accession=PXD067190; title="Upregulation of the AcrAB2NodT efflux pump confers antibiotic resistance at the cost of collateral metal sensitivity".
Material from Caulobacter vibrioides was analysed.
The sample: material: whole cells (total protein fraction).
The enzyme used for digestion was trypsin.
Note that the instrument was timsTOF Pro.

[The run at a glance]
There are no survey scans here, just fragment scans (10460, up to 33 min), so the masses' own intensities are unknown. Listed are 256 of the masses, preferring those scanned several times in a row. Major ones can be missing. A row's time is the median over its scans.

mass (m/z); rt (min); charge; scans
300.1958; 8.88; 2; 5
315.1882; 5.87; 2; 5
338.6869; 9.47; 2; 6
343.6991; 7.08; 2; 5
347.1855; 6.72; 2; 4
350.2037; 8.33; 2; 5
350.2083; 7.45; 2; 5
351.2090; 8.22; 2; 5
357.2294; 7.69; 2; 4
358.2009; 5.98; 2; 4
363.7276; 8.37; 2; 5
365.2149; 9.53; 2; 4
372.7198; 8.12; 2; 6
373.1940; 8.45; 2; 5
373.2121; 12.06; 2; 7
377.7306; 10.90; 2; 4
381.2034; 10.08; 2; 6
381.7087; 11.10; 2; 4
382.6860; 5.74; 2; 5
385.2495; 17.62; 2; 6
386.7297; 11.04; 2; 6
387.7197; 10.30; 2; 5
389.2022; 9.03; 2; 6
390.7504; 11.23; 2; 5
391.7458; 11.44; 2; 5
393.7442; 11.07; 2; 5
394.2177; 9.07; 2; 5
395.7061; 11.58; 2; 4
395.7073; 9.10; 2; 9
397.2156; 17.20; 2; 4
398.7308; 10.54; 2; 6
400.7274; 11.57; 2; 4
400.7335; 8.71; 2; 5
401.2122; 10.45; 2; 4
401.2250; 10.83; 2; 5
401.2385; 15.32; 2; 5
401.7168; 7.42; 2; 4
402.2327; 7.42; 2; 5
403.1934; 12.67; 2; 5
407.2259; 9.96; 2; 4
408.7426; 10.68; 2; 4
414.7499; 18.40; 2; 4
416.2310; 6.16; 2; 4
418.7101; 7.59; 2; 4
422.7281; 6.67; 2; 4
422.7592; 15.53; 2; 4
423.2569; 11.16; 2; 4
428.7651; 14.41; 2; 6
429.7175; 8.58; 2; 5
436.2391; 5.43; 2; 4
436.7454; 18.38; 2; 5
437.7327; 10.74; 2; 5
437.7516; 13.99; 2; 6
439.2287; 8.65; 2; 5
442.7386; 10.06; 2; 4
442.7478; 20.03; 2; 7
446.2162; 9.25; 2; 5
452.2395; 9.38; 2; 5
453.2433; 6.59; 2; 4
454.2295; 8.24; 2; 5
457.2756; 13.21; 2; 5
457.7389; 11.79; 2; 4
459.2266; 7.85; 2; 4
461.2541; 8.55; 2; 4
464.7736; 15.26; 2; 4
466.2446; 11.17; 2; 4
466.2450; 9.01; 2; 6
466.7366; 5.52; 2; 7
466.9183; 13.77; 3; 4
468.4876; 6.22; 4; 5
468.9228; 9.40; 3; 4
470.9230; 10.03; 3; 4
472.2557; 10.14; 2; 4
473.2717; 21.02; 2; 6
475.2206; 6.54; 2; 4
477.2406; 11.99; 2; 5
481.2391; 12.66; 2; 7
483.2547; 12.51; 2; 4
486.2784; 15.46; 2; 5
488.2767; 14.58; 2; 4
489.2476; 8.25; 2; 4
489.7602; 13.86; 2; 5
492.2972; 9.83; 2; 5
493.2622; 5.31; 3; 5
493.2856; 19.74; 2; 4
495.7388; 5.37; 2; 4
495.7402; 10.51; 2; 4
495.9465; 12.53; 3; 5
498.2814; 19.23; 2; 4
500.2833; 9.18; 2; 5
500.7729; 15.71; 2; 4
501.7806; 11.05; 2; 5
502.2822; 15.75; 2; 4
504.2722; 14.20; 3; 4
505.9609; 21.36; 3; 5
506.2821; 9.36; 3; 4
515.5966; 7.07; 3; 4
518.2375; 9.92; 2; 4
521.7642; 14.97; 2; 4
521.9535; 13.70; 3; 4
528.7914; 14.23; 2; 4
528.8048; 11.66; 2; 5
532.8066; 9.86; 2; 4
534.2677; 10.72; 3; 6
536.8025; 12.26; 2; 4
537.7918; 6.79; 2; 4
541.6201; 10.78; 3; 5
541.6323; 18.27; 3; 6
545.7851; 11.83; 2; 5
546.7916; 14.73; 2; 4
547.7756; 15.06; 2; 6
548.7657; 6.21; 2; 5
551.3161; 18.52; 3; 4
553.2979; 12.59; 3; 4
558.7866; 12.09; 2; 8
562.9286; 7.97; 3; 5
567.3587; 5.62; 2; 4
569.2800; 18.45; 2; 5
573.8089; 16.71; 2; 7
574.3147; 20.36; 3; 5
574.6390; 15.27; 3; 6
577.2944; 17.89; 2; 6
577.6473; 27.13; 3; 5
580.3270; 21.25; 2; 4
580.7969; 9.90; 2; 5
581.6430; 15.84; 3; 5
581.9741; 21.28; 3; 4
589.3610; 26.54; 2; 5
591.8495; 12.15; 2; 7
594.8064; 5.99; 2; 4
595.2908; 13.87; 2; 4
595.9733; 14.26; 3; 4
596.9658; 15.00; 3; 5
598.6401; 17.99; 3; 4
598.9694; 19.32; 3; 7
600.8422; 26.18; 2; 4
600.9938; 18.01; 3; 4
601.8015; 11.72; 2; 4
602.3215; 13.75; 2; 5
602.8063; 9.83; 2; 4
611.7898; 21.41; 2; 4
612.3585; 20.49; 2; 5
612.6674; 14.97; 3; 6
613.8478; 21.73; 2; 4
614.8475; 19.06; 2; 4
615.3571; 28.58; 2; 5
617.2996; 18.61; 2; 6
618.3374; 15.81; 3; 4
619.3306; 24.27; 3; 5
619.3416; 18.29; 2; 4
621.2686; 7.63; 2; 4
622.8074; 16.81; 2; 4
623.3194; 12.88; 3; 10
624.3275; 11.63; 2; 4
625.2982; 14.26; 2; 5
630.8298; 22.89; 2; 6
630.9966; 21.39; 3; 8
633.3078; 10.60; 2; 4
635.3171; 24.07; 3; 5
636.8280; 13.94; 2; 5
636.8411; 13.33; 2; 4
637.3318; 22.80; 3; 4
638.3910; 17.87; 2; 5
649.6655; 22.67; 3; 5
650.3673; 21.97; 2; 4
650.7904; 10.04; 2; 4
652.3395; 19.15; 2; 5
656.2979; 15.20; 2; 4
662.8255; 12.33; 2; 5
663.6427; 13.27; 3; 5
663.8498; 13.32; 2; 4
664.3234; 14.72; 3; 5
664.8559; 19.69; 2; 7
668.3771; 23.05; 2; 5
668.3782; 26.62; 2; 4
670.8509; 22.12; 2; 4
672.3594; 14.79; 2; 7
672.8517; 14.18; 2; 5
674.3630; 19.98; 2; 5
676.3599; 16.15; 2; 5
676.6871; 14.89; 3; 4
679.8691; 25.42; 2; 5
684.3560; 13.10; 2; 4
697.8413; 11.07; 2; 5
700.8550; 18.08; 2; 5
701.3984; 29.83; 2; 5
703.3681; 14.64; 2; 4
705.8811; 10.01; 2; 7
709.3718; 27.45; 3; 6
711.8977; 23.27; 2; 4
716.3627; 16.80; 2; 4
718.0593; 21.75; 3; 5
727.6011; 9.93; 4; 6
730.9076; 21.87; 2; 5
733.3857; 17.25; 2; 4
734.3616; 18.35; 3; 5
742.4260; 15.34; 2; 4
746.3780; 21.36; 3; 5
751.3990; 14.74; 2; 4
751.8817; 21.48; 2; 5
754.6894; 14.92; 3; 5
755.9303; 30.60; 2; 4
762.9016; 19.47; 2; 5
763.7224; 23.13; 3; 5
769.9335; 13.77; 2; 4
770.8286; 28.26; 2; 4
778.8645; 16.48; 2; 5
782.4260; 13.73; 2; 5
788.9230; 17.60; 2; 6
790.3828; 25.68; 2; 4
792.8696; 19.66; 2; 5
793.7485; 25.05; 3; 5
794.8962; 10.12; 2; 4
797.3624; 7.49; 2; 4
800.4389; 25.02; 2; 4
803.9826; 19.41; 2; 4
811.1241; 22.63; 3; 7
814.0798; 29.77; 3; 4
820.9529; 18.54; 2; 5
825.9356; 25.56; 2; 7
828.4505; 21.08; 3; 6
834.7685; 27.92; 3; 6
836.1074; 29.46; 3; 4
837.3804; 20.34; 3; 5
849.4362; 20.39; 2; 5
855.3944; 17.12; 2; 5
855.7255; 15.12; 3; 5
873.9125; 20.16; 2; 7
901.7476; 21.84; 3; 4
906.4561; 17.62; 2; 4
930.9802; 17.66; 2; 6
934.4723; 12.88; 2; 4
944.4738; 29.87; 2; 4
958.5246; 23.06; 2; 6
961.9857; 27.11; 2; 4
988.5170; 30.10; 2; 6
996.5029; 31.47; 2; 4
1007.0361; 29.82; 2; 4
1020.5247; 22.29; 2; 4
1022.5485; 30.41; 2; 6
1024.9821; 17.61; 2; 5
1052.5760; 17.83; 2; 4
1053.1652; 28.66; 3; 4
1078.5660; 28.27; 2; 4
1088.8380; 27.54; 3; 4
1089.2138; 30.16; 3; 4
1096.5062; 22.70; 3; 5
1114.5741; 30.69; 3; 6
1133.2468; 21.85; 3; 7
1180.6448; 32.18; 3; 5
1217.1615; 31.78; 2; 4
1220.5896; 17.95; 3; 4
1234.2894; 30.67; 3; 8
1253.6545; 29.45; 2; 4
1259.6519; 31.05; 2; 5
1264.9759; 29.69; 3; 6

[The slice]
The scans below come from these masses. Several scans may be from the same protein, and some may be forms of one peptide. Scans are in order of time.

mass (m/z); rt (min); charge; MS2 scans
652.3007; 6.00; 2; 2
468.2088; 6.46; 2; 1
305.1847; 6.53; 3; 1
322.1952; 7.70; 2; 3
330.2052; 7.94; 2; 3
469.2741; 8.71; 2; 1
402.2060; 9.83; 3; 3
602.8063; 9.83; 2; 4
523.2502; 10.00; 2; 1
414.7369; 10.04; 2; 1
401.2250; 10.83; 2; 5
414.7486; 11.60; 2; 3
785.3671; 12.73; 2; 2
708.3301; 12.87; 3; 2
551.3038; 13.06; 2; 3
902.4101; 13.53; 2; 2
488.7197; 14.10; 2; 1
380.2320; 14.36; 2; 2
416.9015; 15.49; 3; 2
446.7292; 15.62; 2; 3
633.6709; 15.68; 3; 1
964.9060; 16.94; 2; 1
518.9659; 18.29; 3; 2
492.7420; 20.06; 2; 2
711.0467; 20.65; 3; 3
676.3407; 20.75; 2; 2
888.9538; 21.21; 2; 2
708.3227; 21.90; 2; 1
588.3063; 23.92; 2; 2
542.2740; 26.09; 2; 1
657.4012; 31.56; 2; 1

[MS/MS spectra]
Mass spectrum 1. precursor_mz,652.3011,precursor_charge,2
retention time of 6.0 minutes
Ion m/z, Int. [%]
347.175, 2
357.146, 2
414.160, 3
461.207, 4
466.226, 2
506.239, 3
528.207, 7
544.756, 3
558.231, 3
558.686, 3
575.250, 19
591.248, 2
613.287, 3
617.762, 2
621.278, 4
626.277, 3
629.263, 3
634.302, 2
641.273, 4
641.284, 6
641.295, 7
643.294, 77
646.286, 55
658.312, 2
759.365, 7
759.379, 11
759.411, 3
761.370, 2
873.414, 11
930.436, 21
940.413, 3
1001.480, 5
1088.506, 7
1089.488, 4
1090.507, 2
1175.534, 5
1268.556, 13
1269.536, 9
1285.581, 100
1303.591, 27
Annotated peaks:
414.160 b5-17
461.207 y4
528.207 b6-17
544.756 y11^2
558.231 y5-17
575.250 y5
629.263 y6-17
641.284 b7-17
643.294 prec-18^2
646.286 y6
658.312 b7
759.379 y7
873.414 y8
930.436 y9
940.413 b10-18
1001.480 y10
1088.506 y11
1175.534 y12
1303.591 prec
Peptide matches:
1. QSSAGNLANDNGR, 99%

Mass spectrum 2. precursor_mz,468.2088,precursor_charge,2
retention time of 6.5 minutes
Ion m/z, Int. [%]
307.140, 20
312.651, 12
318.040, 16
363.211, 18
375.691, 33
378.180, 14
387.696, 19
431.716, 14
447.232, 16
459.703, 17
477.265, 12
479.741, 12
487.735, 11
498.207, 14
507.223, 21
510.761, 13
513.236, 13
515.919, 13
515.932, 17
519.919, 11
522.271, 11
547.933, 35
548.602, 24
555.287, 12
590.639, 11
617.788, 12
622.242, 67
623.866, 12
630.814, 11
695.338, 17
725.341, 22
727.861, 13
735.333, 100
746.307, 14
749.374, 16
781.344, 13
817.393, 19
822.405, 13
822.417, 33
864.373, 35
Annotated peaks:
307.140 y2
378.180 y3
459.703 prec-17^2
507.223 y4
622.242 y5
735.333 y6
864.373 y7
Peptide matches:
1. AEIDEAC(+57.02)K, 99%

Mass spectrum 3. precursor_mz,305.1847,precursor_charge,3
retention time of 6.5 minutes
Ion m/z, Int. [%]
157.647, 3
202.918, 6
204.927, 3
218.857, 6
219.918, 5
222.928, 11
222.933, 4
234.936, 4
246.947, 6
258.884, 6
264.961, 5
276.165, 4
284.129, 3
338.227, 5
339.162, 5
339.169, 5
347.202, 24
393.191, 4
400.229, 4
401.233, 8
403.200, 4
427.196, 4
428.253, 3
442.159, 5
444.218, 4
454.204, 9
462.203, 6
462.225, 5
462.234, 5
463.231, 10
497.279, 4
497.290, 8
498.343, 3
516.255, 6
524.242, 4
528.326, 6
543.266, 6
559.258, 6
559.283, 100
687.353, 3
Annotated peaks:
276.165 y2
347.202 y3
444.218 y4-18
462.234 y4
559.283 y5
Peptide matches:
1. IIKPDATR, 95%

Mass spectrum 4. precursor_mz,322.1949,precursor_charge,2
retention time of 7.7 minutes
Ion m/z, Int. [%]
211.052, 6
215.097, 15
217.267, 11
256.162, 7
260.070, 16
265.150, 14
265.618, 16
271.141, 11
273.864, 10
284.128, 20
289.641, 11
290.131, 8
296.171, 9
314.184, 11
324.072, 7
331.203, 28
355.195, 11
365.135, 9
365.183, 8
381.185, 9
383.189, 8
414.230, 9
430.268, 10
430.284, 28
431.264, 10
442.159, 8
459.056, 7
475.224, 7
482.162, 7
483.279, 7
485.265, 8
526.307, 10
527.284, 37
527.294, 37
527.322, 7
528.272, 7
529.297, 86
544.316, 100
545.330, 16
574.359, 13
Annotated peaks: nothing assigned
Peptide matches: none found

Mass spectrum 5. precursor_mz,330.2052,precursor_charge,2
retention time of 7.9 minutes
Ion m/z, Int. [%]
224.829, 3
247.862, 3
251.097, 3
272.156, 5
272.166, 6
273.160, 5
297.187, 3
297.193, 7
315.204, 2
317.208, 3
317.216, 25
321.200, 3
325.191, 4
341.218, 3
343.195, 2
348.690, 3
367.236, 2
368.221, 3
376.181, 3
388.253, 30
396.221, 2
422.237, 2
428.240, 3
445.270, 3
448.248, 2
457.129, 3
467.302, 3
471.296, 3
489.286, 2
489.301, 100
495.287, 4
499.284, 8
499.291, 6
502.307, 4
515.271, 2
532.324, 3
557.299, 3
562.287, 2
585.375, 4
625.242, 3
Annotated peaks: nothing assigned
Peptide matches: none found

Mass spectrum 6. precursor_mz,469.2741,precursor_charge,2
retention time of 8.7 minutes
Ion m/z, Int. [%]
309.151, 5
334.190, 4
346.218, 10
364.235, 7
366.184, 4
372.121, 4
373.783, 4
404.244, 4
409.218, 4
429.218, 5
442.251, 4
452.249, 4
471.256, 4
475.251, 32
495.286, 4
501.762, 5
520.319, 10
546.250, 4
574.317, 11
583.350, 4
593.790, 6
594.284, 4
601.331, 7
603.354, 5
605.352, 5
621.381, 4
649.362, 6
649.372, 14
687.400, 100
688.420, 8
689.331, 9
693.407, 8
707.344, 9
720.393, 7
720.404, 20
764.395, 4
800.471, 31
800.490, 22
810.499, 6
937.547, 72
Annotated peaks:
346.218 b3-18
364.235 b3
475.251 y5
520.319 b5
574.317 y6
649.362 b6
687.400 y7
720.404 b7
800.490 y8
937.547 prec
Peptide matches:
1. HLLVGEAAK, 99%

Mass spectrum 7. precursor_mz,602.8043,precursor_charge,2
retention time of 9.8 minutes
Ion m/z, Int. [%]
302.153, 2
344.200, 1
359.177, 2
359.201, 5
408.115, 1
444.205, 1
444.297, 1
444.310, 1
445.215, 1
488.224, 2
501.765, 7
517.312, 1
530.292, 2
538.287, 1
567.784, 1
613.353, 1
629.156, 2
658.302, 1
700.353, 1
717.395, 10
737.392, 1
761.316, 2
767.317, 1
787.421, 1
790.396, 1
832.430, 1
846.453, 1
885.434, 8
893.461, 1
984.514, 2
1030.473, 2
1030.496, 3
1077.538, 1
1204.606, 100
Annotated peaks:
302.153 b3
359.201 y6^2
444.310 y3
488.224 b5
501.765 y9^2
613.353 y5-17
717.395 y6
761.316 b8
832.430 y7
984.514 y9-18
1030.496 b10
1204.606 prec
Peptide matches:
1. AMVADSADLRR, 99%

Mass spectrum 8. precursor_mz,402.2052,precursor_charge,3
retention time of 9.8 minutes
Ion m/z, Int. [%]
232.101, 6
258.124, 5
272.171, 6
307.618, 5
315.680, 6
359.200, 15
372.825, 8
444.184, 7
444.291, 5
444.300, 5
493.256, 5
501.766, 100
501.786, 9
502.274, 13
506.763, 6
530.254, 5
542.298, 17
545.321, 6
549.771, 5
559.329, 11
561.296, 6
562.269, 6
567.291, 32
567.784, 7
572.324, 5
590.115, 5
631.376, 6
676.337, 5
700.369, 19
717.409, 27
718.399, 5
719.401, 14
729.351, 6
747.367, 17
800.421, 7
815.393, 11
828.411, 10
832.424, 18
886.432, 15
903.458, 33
Same neutral mass as scan 7, at another charge and at about the same time. Shared peaks include that scan's y3, y6, y6^2, y7 and y9^2.
Annotated peaks:
315.680 y5^2
359.200 y6^2
444.300 y3
493.256 y9-17^2
501.766 y9^2
542.298 y4-17
559.329 y4
567.291 y10^2
700.369 y6-17
717.409 y6
815.393 y7-17
832.424 y7
886.432 y8-17
903.458 y8
Peptide matches:
1. AMVADSADLRR, 99%

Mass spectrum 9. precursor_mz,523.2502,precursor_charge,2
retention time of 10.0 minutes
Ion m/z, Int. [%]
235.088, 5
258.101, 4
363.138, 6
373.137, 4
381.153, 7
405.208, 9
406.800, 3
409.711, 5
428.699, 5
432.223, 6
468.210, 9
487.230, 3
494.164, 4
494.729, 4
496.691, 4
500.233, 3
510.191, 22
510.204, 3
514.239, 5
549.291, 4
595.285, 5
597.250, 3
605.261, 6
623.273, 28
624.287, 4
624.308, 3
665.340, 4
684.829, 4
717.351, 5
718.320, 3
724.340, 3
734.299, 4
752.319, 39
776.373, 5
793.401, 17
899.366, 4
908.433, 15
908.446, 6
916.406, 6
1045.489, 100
Annotated peaks:
363.138 b3-18
381.153 b3
405.208 y3-18
500.233 QELE internal
510.191 b4
514.239 prec-18^2
605.261 b5-18
623.273 b5
665.340 y5
734.299 b6-18
752.319 b6
776.373 y6-17
793.401 y6
899.366 b7
908.433 y7
1045.489 prec
Peptide matches:
1. HDQELEFK, 99%

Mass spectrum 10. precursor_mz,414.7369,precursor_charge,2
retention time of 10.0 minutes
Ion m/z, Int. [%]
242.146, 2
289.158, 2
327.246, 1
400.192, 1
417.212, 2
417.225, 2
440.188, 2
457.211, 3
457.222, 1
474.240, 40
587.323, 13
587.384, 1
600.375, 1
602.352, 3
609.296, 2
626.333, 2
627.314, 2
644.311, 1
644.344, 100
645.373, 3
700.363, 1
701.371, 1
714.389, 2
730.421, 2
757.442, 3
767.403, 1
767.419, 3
Annotated peaks:
242.146 b3
289.158 y3
400.192 y4-17
417.225 y4
457.211 y5-17
474.240 y5
587.323 y6
627.314 y7-17
644.344 y7
757.442 y8
Peptide matches:
1. ALGLGQGGR, 99%

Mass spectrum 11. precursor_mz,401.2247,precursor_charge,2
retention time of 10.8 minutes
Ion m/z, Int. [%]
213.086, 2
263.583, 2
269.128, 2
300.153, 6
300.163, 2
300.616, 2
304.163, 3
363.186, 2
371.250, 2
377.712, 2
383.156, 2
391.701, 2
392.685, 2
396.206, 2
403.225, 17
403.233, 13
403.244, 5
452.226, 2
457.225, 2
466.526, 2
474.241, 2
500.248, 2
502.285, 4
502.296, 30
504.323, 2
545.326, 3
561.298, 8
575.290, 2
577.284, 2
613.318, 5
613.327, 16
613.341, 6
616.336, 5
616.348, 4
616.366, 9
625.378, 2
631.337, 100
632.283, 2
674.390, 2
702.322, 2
Annotated peaks:
300.153 b3
304.163 y2
403.233 y3
457.225 EVVE internal
502.296 y4
613.327 y5-18
631.337 y5
Peptide matches:
1. GIEVVER, 95%

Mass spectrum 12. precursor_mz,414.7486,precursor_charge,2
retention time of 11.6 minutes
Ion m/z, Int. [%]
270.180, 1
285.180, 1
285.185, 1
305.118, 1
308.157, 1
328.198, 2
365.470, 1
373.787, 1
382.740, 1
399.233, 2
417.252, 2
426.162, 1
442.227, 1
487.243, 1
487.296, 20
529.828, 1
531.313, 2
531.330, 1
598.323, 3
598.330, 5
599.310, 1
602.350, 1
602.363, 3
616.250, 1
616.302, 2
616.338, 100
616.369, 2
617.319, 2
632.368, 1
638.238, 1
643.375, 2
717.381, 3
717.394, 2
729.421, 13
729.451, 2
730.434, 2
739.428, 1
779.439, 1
Annotated peaks:
328.198 y3-17
399.233 y4-17
487.296 y5
598.330 y6-18
599.310 y6-17
616.338 y6
729.421 y7
Peptide matches:
1. VIEAAGLR, 80%

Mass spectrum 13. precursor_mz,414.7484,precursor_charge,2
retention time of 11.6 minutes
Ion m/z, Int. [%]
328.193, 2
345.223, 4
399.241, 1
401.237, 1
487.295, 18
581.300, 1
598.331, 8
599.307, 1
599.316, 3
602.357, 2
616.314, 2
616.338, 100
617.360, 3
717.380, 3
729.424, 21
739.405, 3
Annotated peaks:
328.193 y3-17
345.223 y3
399.241 y4-17
487.295 y5
598.331 y6-18
599.316 y6-17
616.338 y6
729.424 y7
Peptide matches:
1. VIEAAGLR, 99%

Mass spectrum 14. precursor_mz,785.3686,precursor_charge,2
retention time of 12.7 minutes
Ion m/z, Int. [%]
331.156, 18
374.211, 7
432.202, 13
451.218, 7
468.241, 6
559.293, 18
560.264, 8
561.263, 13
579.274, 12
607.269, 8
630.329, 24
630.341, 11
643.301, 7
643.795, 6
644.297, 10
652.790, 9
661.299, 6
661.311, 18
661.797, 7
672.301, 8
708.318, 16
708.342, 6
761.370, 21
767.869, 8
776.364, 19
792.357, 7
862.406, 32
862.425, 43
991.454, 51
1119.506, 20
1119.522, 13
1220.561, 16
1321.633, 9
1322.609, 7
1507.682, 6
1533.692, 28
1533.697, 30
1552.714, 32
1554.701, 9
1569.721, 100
Annotated peaks:
374.211 y4
451.218 b4
559.293 y6
560.264 y11^2
561.263 b5-18
579.274 b5
630.329 y7
652.790 y13-17^2
661.311 y13^2
708.318 b6
761.370 y8
776.364 prec-18^2
862.425 y9
991.454 y10
1119.522 y11
1220.561 y12
1569.721 prec
Peptide matches:
1. TFTTQETMANAGAAR, 99%

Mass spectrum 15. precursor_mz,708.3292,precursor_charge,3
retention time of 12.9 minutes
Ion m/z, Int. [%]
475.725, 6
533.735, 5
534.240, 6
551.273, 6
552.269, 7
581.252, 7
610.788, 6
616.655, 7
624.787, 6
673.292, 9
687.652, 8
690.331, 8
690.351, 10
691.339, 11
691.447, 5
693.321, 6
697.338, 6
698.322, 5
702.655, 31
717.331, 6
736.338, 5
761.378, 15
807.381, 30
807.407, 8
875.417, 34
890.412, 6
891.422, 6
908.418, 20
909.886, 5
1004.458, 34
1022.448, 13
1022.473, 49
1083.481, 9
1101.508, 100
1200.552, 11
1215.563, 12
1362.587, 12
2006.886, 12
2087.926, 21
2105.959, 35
Annotated peaks:
551.273 y10^2
624.787 b11^2
673.292 b12-17^2
690.351 y6
702.655 prec-17^3
717.331 b13^2
736.338 b6
761.378 y7
807.381 b7
875.417 y8
890.412 b8-18
891.422 b8-18 13C
908.418 b8
909.886 b17-17^2
1004.458 y9
1022.473 b9
1101.508 y10
1215.563 y11
1362.587 b12
Peptide matches:
1. YREVMGATNPENADEGTIR, 90%

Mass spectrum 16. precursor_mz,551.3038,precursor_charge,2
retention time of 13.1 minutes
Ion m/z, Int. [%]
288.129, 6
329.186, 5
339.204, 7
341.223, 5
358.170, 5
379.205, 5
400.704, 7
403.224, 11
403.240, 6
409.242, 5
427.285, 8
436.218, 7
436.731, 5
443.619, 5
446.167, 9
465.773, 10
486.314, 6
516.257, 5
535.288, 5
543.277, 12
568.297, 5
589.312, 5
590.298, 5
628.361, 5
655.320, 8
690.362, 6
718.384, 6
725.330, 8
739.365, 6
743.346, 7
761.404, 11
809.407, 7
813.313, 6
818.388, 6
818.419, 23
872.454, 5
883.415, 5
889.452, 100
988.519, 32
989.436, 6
Annotated peaks:
329.186 y3-17
341.223 b4
400.704 y8-18^2
403.224 y4
436.218 y9-18^2
589.312 y5
690.362 y6
761.404 y7
818.419 y8
889.452 y9
988.519 y10
Peptide matches:
1. IVAGATWGQAK, 99%

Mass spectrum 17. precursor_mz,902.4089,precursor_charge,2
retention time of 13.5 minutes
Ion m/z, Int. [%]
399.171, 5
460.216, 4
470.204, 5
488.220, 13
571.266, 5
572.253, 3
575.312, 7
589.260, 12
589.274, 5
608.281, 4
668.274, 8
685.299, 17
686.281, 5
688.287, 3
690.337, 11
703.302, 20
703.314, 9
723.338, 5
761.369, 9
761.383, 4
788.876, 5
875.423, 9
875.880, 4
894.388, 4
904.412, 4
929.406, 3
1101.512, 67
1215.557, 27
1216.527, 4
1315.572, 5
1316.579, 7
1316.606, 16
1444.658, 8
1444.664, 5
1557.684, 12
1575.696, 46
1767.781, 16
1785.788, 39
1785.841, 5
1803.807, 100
Compared with scan 15, this peptide measures about 319.16 Da lighter. Shared peaks include that scan's y6, y7, y8, y10 and y11. Shifted by that mass: scan 15's b7 to 488.220 (b5 here), b8 to 589.260 (b6 here), b9 to 703.302 (b7 here).
Annotated peaks:
399.171 b4-18
470.204 b5-18
488.220 b5
575.312 y5
589.260 b6
608.281 y11^2
685.299 b7-18
686.281 b7-17
690.337 y6
703.302 b7
761.383 y7
875.423 y8
929.406 b9
1101.512 y10
1215.557 y11
1316.606 y12
1444.664 y14
1557.684 y15-18
1575.696 y15
1803.807 prec
Peptide matches:
1. EVMGATNPENADEGTIR, 99%

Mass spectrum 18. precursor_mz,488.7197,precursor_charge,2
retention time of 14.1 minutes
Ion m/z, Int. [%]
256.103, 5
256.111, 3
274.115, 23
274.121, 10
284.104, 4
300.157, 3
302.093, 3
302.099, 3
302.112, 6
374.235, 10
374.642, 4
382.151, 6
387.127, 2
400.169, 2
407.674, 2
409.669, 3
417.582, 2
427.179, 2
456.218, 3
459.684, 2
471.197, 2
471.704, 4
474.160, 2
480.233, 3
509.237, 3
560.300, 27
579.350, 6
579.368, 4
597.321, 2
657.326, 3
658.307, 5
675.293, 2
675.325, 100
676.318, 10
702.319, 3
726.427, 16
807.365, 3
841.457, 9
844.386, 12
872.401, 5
Annotated peaks:
274.115 a2
284.104 b2-18
302.112 b2
374.235 y4
474.160 b4
560.300 y6
658.307 y7-17
675.325 y7
844.386 y8-17
Peptide matches:
1. DWDGEIGGK, 98%

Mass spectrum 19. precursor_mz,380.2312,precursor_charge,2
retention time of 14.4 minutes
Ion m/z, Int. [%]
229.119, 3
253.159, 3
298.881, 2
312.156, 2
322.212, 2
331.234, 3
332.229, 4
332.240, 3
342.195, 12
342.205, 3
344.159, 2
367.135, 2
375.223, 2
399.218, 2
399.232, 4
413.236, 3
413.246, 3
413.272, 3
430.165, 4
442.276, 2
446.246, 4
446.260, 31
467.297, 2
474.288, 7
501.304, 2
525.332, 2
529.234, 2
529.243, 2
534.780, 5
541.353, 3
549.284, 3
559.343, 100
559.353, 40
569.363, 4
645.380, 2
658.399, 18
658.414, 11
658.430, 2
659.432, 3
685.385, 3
Annotated peaks:
229.119 ID internal
331.234 y3
342.205 IDI internal
413.236 IDIA internal
446.260 y4
559.343 y5
658.414 y6
Peptide matches:
1. TVIDIAK, 45%
2. TVIDLAK, 45%
Leucine and isoleucine cannot be told apart here.

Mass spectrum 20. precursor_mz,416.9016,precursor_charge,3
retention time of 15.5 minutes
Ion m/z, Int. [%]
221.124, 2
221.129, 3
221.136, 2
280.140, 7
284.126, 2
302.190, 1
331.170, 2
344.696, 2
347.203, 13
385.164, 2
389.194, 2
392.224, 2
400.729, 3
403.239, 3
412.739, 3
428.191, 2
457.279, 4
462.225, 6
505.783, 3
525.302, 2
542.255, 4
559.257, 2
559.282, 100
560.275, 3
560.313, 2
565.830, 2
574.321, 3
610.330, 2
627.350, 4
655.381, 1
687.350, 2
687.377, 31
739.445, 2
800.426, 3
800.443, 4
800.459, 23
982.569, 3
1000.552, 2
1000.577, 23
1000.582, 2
Compared with scan 3, this peptide measures about 335.15 Da heavier. Recurring here: that scan's y3, y4 and y5.
Annotated peaks:
221.129 a2
280.140 y5^2
284.126 PDA internal
347.203 y3
392.224 y7-17^2
400.729 y7^2
457.279 y8^2
462.225 y4
542.255 y5-17
559.282 y5
574.321 y10^2
687.377 y6
800.459 y7
982.569 y9-18
1000.577 y9
Peptide matches:
1. TFSIIKPDATR, 99%

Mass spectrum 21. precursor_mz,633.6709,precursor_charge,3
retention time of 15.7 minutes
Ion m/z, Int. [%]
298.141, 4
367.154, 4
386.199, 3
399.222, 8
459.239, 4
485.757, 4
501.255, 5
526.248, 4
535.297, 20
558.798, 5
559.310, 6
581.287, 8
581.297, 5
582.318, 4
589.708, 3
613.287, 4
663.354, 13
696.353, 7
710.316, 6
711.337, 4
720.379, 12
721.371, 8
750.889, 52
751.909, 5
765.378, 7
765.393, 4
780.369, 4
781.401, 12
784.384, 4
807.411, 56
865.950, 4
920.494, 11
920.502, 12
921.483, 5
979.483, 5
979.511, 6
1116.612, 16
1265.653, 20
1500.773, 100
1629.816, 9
Annotated peaks:
298.141 PEA internal
399.222 b4
535.297 y5
581.287 PEASPV internal
663.354 y7
696.353 b7
720.379 y8
750.889 y16^2
765.378 b8-18
807.411 y9
920.494 y10
979.511 b10
1116.612 y12
1500.773 y16
1629.816 y17
Peptide matches:
1. VAVEPEASPVLSGGAPGPHK, 90%

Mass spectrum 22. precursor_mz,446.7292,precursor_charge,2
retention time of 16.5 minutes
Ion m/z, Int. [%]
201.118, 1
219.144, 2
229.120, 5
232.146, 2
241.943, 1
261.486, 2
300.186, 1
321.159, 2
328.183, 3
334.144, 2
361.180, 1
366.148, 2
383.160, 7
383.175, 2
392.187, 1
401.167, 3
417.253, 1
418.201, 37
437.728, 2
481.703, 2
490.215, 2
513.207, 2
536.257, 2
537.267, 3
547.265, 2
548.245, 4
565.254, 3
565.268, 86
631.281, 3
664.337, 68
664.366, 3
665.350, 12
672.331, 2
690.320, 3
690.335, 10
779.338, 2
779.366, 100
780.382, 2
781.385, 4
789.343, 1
Annotated peaks:
300.186 a3
328.183 b3
361.180 y3
418.201 y4
548.245 y5-17
565.268 y5
664.337 y6
779.366 y7
Peptide matches:
1. IDVFGEGR, 99%

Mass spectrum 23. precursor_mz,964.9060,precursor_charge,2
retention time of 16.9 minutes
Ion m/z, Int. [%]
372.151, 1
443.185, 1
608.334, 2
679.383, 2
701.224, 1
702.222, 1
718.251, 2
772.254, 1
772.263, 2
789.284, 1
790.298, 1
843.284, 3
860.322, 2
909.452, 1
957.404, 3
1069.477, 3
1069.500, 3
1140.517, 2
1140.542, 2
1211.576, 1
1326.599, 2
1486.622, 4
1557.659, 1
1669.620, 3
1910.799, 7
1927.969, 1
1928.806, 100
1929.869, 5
Annotated peaks:
372.151 b4
443.185 b5
608.334 y5
679.383 y6
701.224 b7-17
718.251 b7
772.254 b8-17
789.284 b8
843.284 b9-17
860.322 b9
909.452 y8
1069.500 y9
1140.542 y10
1211.576 y11
1326.599 y12
1486.622 y13
1557.659 y14
1669.620 b16
1928.806 prec
Peptide matches:
1. QGDAAC(+57.02)DAAC(+57.02)ETAYNALK, 99%

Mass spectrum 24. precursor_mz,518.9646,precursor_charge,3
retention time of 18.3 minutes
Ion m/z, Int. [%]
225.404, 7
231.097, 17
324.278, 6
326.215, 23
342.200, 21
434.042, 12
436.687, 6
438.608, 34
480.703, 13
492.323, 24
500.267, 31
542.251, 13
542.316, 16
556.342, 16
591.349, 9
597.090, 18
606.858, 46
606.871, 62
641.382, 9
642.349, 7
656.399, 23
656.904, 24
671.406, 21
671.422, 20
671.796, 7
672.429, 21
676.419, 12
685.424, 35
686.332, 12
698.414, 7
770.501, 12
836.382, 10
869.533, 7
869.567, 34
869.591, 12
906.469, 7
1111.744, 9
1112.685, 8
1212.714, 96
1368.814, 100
Annotated peaks:
231.097 TE internal
342.200 EIV internal
556.342 y10^2
606.871 y11^2
656.399 y12^2
656.904 y12^2 13C
671.422 y6
686.332 b7
770.501 y7
869.567 y8
1212.714 y11
1368.814 y13
Peptide matches:
1. DAGVTEIVVKPVTAR, 99%

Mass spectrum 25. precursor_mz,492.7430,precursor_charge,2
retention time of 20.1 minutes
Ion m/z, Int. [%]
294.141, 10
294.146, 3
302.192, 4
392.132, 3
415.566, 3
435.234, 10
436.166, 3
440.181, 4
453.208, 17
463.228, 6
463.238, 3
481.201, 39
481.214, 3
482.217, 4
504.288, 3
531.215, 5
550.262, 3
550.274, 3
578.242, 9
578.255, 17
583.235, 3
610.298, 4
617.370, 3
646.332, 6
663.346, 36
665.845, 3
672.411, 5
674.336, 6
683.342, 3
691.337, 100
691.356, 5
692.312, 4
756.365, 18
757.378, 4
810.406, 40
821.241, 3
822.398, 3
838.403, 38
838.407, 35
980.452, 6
Annotated peaks:
294.146 y2
435.234 y7^2
453.208 a4
463.228 LDHP internal
481.201 b4
504.288 y4
550.262 a5
578.255 b5
663.346 a6
691.337 b6
756.365 y6
838.407 b7
Peptide matches:
1. DLDHPIFQ, 98%

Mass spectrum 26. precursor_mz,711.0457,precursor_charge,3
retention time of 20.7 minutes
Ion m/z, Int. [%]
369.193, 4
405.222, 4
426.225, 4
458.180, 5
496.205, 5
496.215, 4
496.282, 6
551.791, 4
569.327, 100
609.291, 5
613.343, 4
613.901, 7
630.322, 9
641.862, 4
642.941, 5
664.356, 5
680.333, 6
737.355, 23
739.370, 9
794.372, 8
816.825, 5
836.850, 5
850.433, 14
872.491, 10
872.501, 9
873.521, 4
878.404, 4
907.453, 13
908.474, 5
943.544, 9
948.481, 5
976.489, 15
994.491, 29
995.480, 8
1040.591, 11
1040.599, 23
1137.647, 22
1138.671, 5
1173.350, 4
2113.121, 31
Annotated peaks:
496.215 b5
569.327 y11^2
609.291 b6
630.322 b14^2
680.333 b7
737.355 b8
850.433 b9
872.501 y8
907.453 b10
943.544 y9
976.489 b11-18
994.491 b11
1040.599 y10
1137.647 y11
Peptide matches:
1. ATHDALAGIGSPPAPTVEVVTK, 90%

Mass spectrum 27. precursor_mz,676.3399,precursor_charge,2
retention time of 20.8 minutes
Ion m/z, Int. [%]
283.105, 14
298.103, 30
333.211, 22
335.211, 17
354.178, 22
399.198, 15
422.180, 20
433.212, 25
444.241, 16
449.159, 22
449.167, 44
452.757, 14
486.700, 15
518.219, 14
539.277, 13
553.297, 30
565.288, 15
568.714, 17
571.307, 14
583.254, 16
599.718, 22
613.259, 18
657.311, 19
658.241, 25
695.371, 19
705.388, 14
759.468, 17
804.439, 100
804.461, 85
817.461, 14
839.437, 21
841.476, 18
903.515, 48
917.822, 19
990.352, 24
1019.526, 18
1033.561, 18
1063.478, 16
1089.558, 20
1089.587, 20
Annotated peaks:
333.211 y3
444.241 y4-17
449.167 b4
804.439 y7
903.515 y8
1089.587 y10
Peptide matches:
1. DFGEVTELQVSK, 90%

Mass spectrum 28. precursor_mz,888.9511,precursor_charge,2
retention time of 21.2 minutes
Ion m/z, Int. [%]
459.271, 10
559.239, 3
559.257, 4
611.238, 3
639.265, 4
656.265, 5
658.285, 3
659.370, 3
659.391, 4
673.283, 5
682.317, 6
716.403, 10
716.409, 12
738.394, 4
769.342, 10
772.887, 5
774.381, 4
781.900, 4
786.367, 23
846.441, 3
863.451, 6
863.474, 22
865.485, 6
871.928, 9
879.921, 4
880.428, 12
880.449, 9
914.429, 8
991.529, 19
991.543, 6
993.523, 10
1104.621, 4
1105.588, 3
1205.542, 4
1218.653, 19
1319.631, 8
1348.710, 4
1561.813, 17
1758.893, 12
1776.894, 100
Annotated peaks:
459.271 y4
559.239 b5
656.265 b6-17
659.391 y6
673.283 b6
716.403 y7
769.342 b7-17
772.887 y14-17^2
786.367 b7
846.441 y8-17
863.474 y8
880.449 prec-17^2
914.429 b8
991.529 y9
1104.621 y10
1205.542 b11
1218.653 y11
1561.813 y14
1776.894 prec
Peptide matches:
1. SQSQQNIQFGSLNIGR, 99%

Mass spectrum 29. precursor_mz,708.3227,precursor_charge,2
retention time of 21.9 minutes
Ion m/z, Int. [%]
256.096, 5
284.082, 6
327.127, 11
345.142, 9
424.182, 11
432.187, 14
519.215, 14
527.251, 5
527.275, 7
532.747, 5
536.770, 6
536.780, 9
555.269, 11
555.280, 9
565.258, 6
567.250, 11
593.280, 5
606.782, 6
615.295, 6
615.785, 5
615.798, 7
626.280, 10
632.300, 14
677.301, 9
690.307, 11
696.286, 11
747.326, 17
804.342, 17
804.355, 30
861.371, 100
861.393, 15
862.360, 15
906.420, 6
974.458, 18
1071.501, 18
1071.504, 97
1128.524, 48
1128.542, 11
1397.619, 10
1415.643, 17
Annotated peaks:
327.127 b4-18
345.142 b4
424.182 b5-18
432.187 y3
519.215 y4
527.251 y10-18^2
555.280 b6
615.295 y12^2
615.798 y12^2 13C
632.300 y5
747.326 y6
804.355 y7
861.371 y8
974.458 y9
1071.504 y10
1128.524 y11
1415.643 prec
Peptide matches:
1. ADTGPIGGDLSHEF, 99%

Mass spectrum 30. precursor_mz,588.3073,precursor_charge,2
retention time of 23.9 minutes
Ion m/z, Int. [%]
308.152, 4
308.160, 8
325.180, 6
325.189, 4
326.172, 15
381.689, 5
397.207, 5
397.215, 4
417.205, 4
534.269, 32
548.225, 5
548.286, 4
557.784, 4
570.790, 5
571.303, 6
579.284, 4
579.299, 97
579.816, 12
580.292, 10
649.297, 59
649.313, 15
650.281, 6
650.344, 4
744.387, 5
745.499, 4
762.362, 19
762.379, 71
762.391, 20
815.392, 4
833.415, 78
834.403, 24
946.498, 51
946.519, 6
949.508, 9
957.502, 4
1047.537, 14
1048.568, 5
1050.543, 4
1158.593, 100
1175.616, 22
Annotated peaks:
325.189 b3-18
326.172 b3-17
381.689 y6^2
397.207 b4-17
534.269 y4
579.299 prec-18^2
649.297 y5
762.379 y6
833.415 y7
946.498 y8
1047.537 y9
Peptide matches:
1. QTLALDDMLR, 99%

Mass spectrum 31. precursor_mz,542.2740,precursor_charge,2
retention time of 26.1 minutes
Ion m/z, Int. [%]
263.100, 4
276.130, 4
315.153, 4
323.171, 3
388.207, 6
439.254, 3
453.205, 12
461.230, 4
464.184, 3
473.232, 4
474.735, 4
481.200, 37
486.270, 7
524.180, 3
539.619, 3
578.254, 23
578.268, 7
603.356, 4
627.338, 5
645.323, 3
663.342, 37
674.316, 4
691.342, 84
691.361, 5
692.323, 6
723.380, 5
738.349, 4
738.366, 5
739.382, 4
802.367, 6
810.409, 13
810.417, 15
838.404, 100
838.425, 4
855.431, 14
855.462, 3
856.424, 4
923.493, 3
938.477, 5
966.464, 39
Against scan 25, the neutral mass is about 99.06 Da heavier. Recurring here: scan 25's b4, b5, b6 and b7. Moved by the same mass: scan 25's y6 to 855.431 (y7 here).
Annotated peaks:
453.205 a4
474.735 b8-18^2
481.200 b4
486.270 PIFQ internal
578.254 b5
663.342 a6
691.342 b6
723.380 y6-17
810.409 a7
838.404 b7
855.431 y7
966.464 b8
Peptide matches:
1. DLDHPIFQV, 99%

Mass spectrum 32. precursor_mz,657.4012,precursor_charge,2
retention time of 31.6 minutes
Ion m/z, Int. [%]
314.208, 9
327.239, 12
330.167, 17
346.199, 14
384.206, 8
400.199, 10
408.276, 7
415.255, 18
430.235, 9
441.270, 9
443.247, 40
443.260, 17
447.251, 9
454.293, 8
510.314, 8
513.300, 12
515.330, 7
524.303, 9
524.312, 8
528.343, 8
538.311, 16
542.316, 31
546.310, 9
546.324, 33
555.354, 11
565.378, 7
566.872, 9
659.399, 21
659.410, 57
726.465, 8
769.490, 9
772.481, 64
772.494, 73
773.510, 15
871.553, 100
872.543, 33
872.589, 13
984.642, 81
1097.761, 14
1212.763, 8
Annotated peaks:
314.208 LVT internal
330.167 b3
415.255 a4
430.235 y5-17
441.270 DLIV internal
443.247 b4
447.251 y5
524.312 b5-18
542.316 b5
546.324 y6
659.410 y7
772.494 y8
871.553 y9
984.642 y10
1212.763 y12
Peptide matches:
1. TDLIVLLVTGAAK, 99%

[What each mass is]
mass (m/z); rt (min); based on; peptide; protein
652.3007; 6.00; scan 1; QSSAGNLANDNGR; TonB-dependent receptor (Q9A2Q6)
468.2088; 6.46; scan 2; AEIDEAC(+57.02)K; ilvE
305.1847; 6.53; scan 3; IIKPDATR; ndk
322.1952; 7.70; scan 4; unknown; -
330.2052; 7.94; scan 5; unknown; -
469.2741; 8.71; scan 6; HLLVGEAAK; pgl
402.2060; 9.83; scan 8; AMVADSADLRR; atpH
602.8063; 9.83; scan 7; AMVADSADLRR; atpH
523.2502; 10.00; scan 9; HDQELEFK; DUF1476 domain-containing protein (A0A258CTV6)
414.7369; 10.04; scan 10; ALGLGQGGR; Transcriptional regulator (Q9A9P3)
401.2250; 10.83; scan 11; GIEVVER; ilvE
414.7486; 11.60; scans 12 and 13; VIEAAGLR; ndk
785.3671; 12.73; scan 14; TFTTQETMANAGAAR; pgi
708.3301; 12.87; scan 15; YREVMGATNPENADEGTIR; ndk
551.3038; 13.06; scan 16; IVAGATWGQAK; TonB-dependent receptor (Q9A2Q6)
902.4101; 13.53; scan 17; EVMGATNPENADEGTIR; ndk
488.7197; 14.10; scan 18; DWDGEIGGK; TonB-dependent receptor (Q9A2Q6)
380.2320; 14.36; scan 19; TVIDIAK (I or L uncertain); ilvE
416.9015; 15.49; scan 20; TFSIIKPDATR; ndk
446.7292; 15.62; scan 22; IDVFGEGR; TonB-dependent receptor (Q9A2Q6)
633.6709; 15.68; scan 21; VAVEPEASPVLSGGAPGPHK; cysteine synthase (A0A258DCY2)
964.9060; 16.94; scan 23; QGDAAC(+57.02)DAAC(+57.02)ETAYNALK; proS
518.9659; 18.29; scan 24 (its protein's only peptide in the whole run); DAGVTEIVVKPVTAR; Two-component system response regulator (A0A258D0A4) (rests on one peptide)
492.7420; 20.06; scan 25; DLDHPIFQ; TonB-dependent receptor (Q9A2Q6)
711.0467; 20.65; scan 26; ATHDALAGIGSPPAPTVEVVTK; Transcriptional regulator (Q9A9P3)
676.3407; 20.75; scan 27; DFGEVTELQVSK; suhB
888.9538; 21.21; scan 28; SQSQQNIQFGSLNIGR; TonB-dependent receptor (Q9A2Q6)
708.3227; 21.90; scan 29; ADTGPIGGDLSHEF; proS
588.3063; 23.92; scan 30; QTLALDDMLR; TonB-dependent receptor (Q9A2Q6)
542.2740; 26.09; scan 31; DLDHPIFQV; TonB-dependent receptor (Q9A2Q6)
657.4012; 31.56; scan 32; TDLIVLLVTGAAK; pgl

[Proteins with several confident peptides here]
- Scans 1, 16, 18, 22, 25, 28, 30 and 31: 8 peptides of TonB-dependent receptor (CC_3500, Q9A2Q6). These scans cover residues 104-113, 250-265, 301-313, 344-352, 367-375, 416-423 and 432-442 of its 712 residues.
- Scans 2, 11 and 19: 3 peptides of Branched-chain-amino-acid aminotransferase (ilvE, Q9A4A8). These scans cover residues 77-84, 223-229 and 232-238 of its 296 residues.
- Scans 3, 13, 15, 17 and 20: 5 peptides of Nucleoside diphosphate kinase (ndk, Q9A7M2). These scans cover residues 5-15, 25-32 and 85-103 of its 139 residues. Scan 12 may belong here too.
- Scans 6 and 32: 2 peptides of 6-phosphogluconolactonase (pgl, Q9A6N1). These scans cover residues 91-99 and 189-201 of its 232 residues.
- Scans 10 and 26: 2 peptides of Transcriptional regulator (CC_0933, Q9A9P3). These scans cover residues 84-105 and 173-181 of its 191 residues.
- Scans 23 and 29: 2 peptides of Proline--tRNA ligase (proS, Q9A6Z5). These scans cover residues 197-210 and 355-372 of its 443 residues.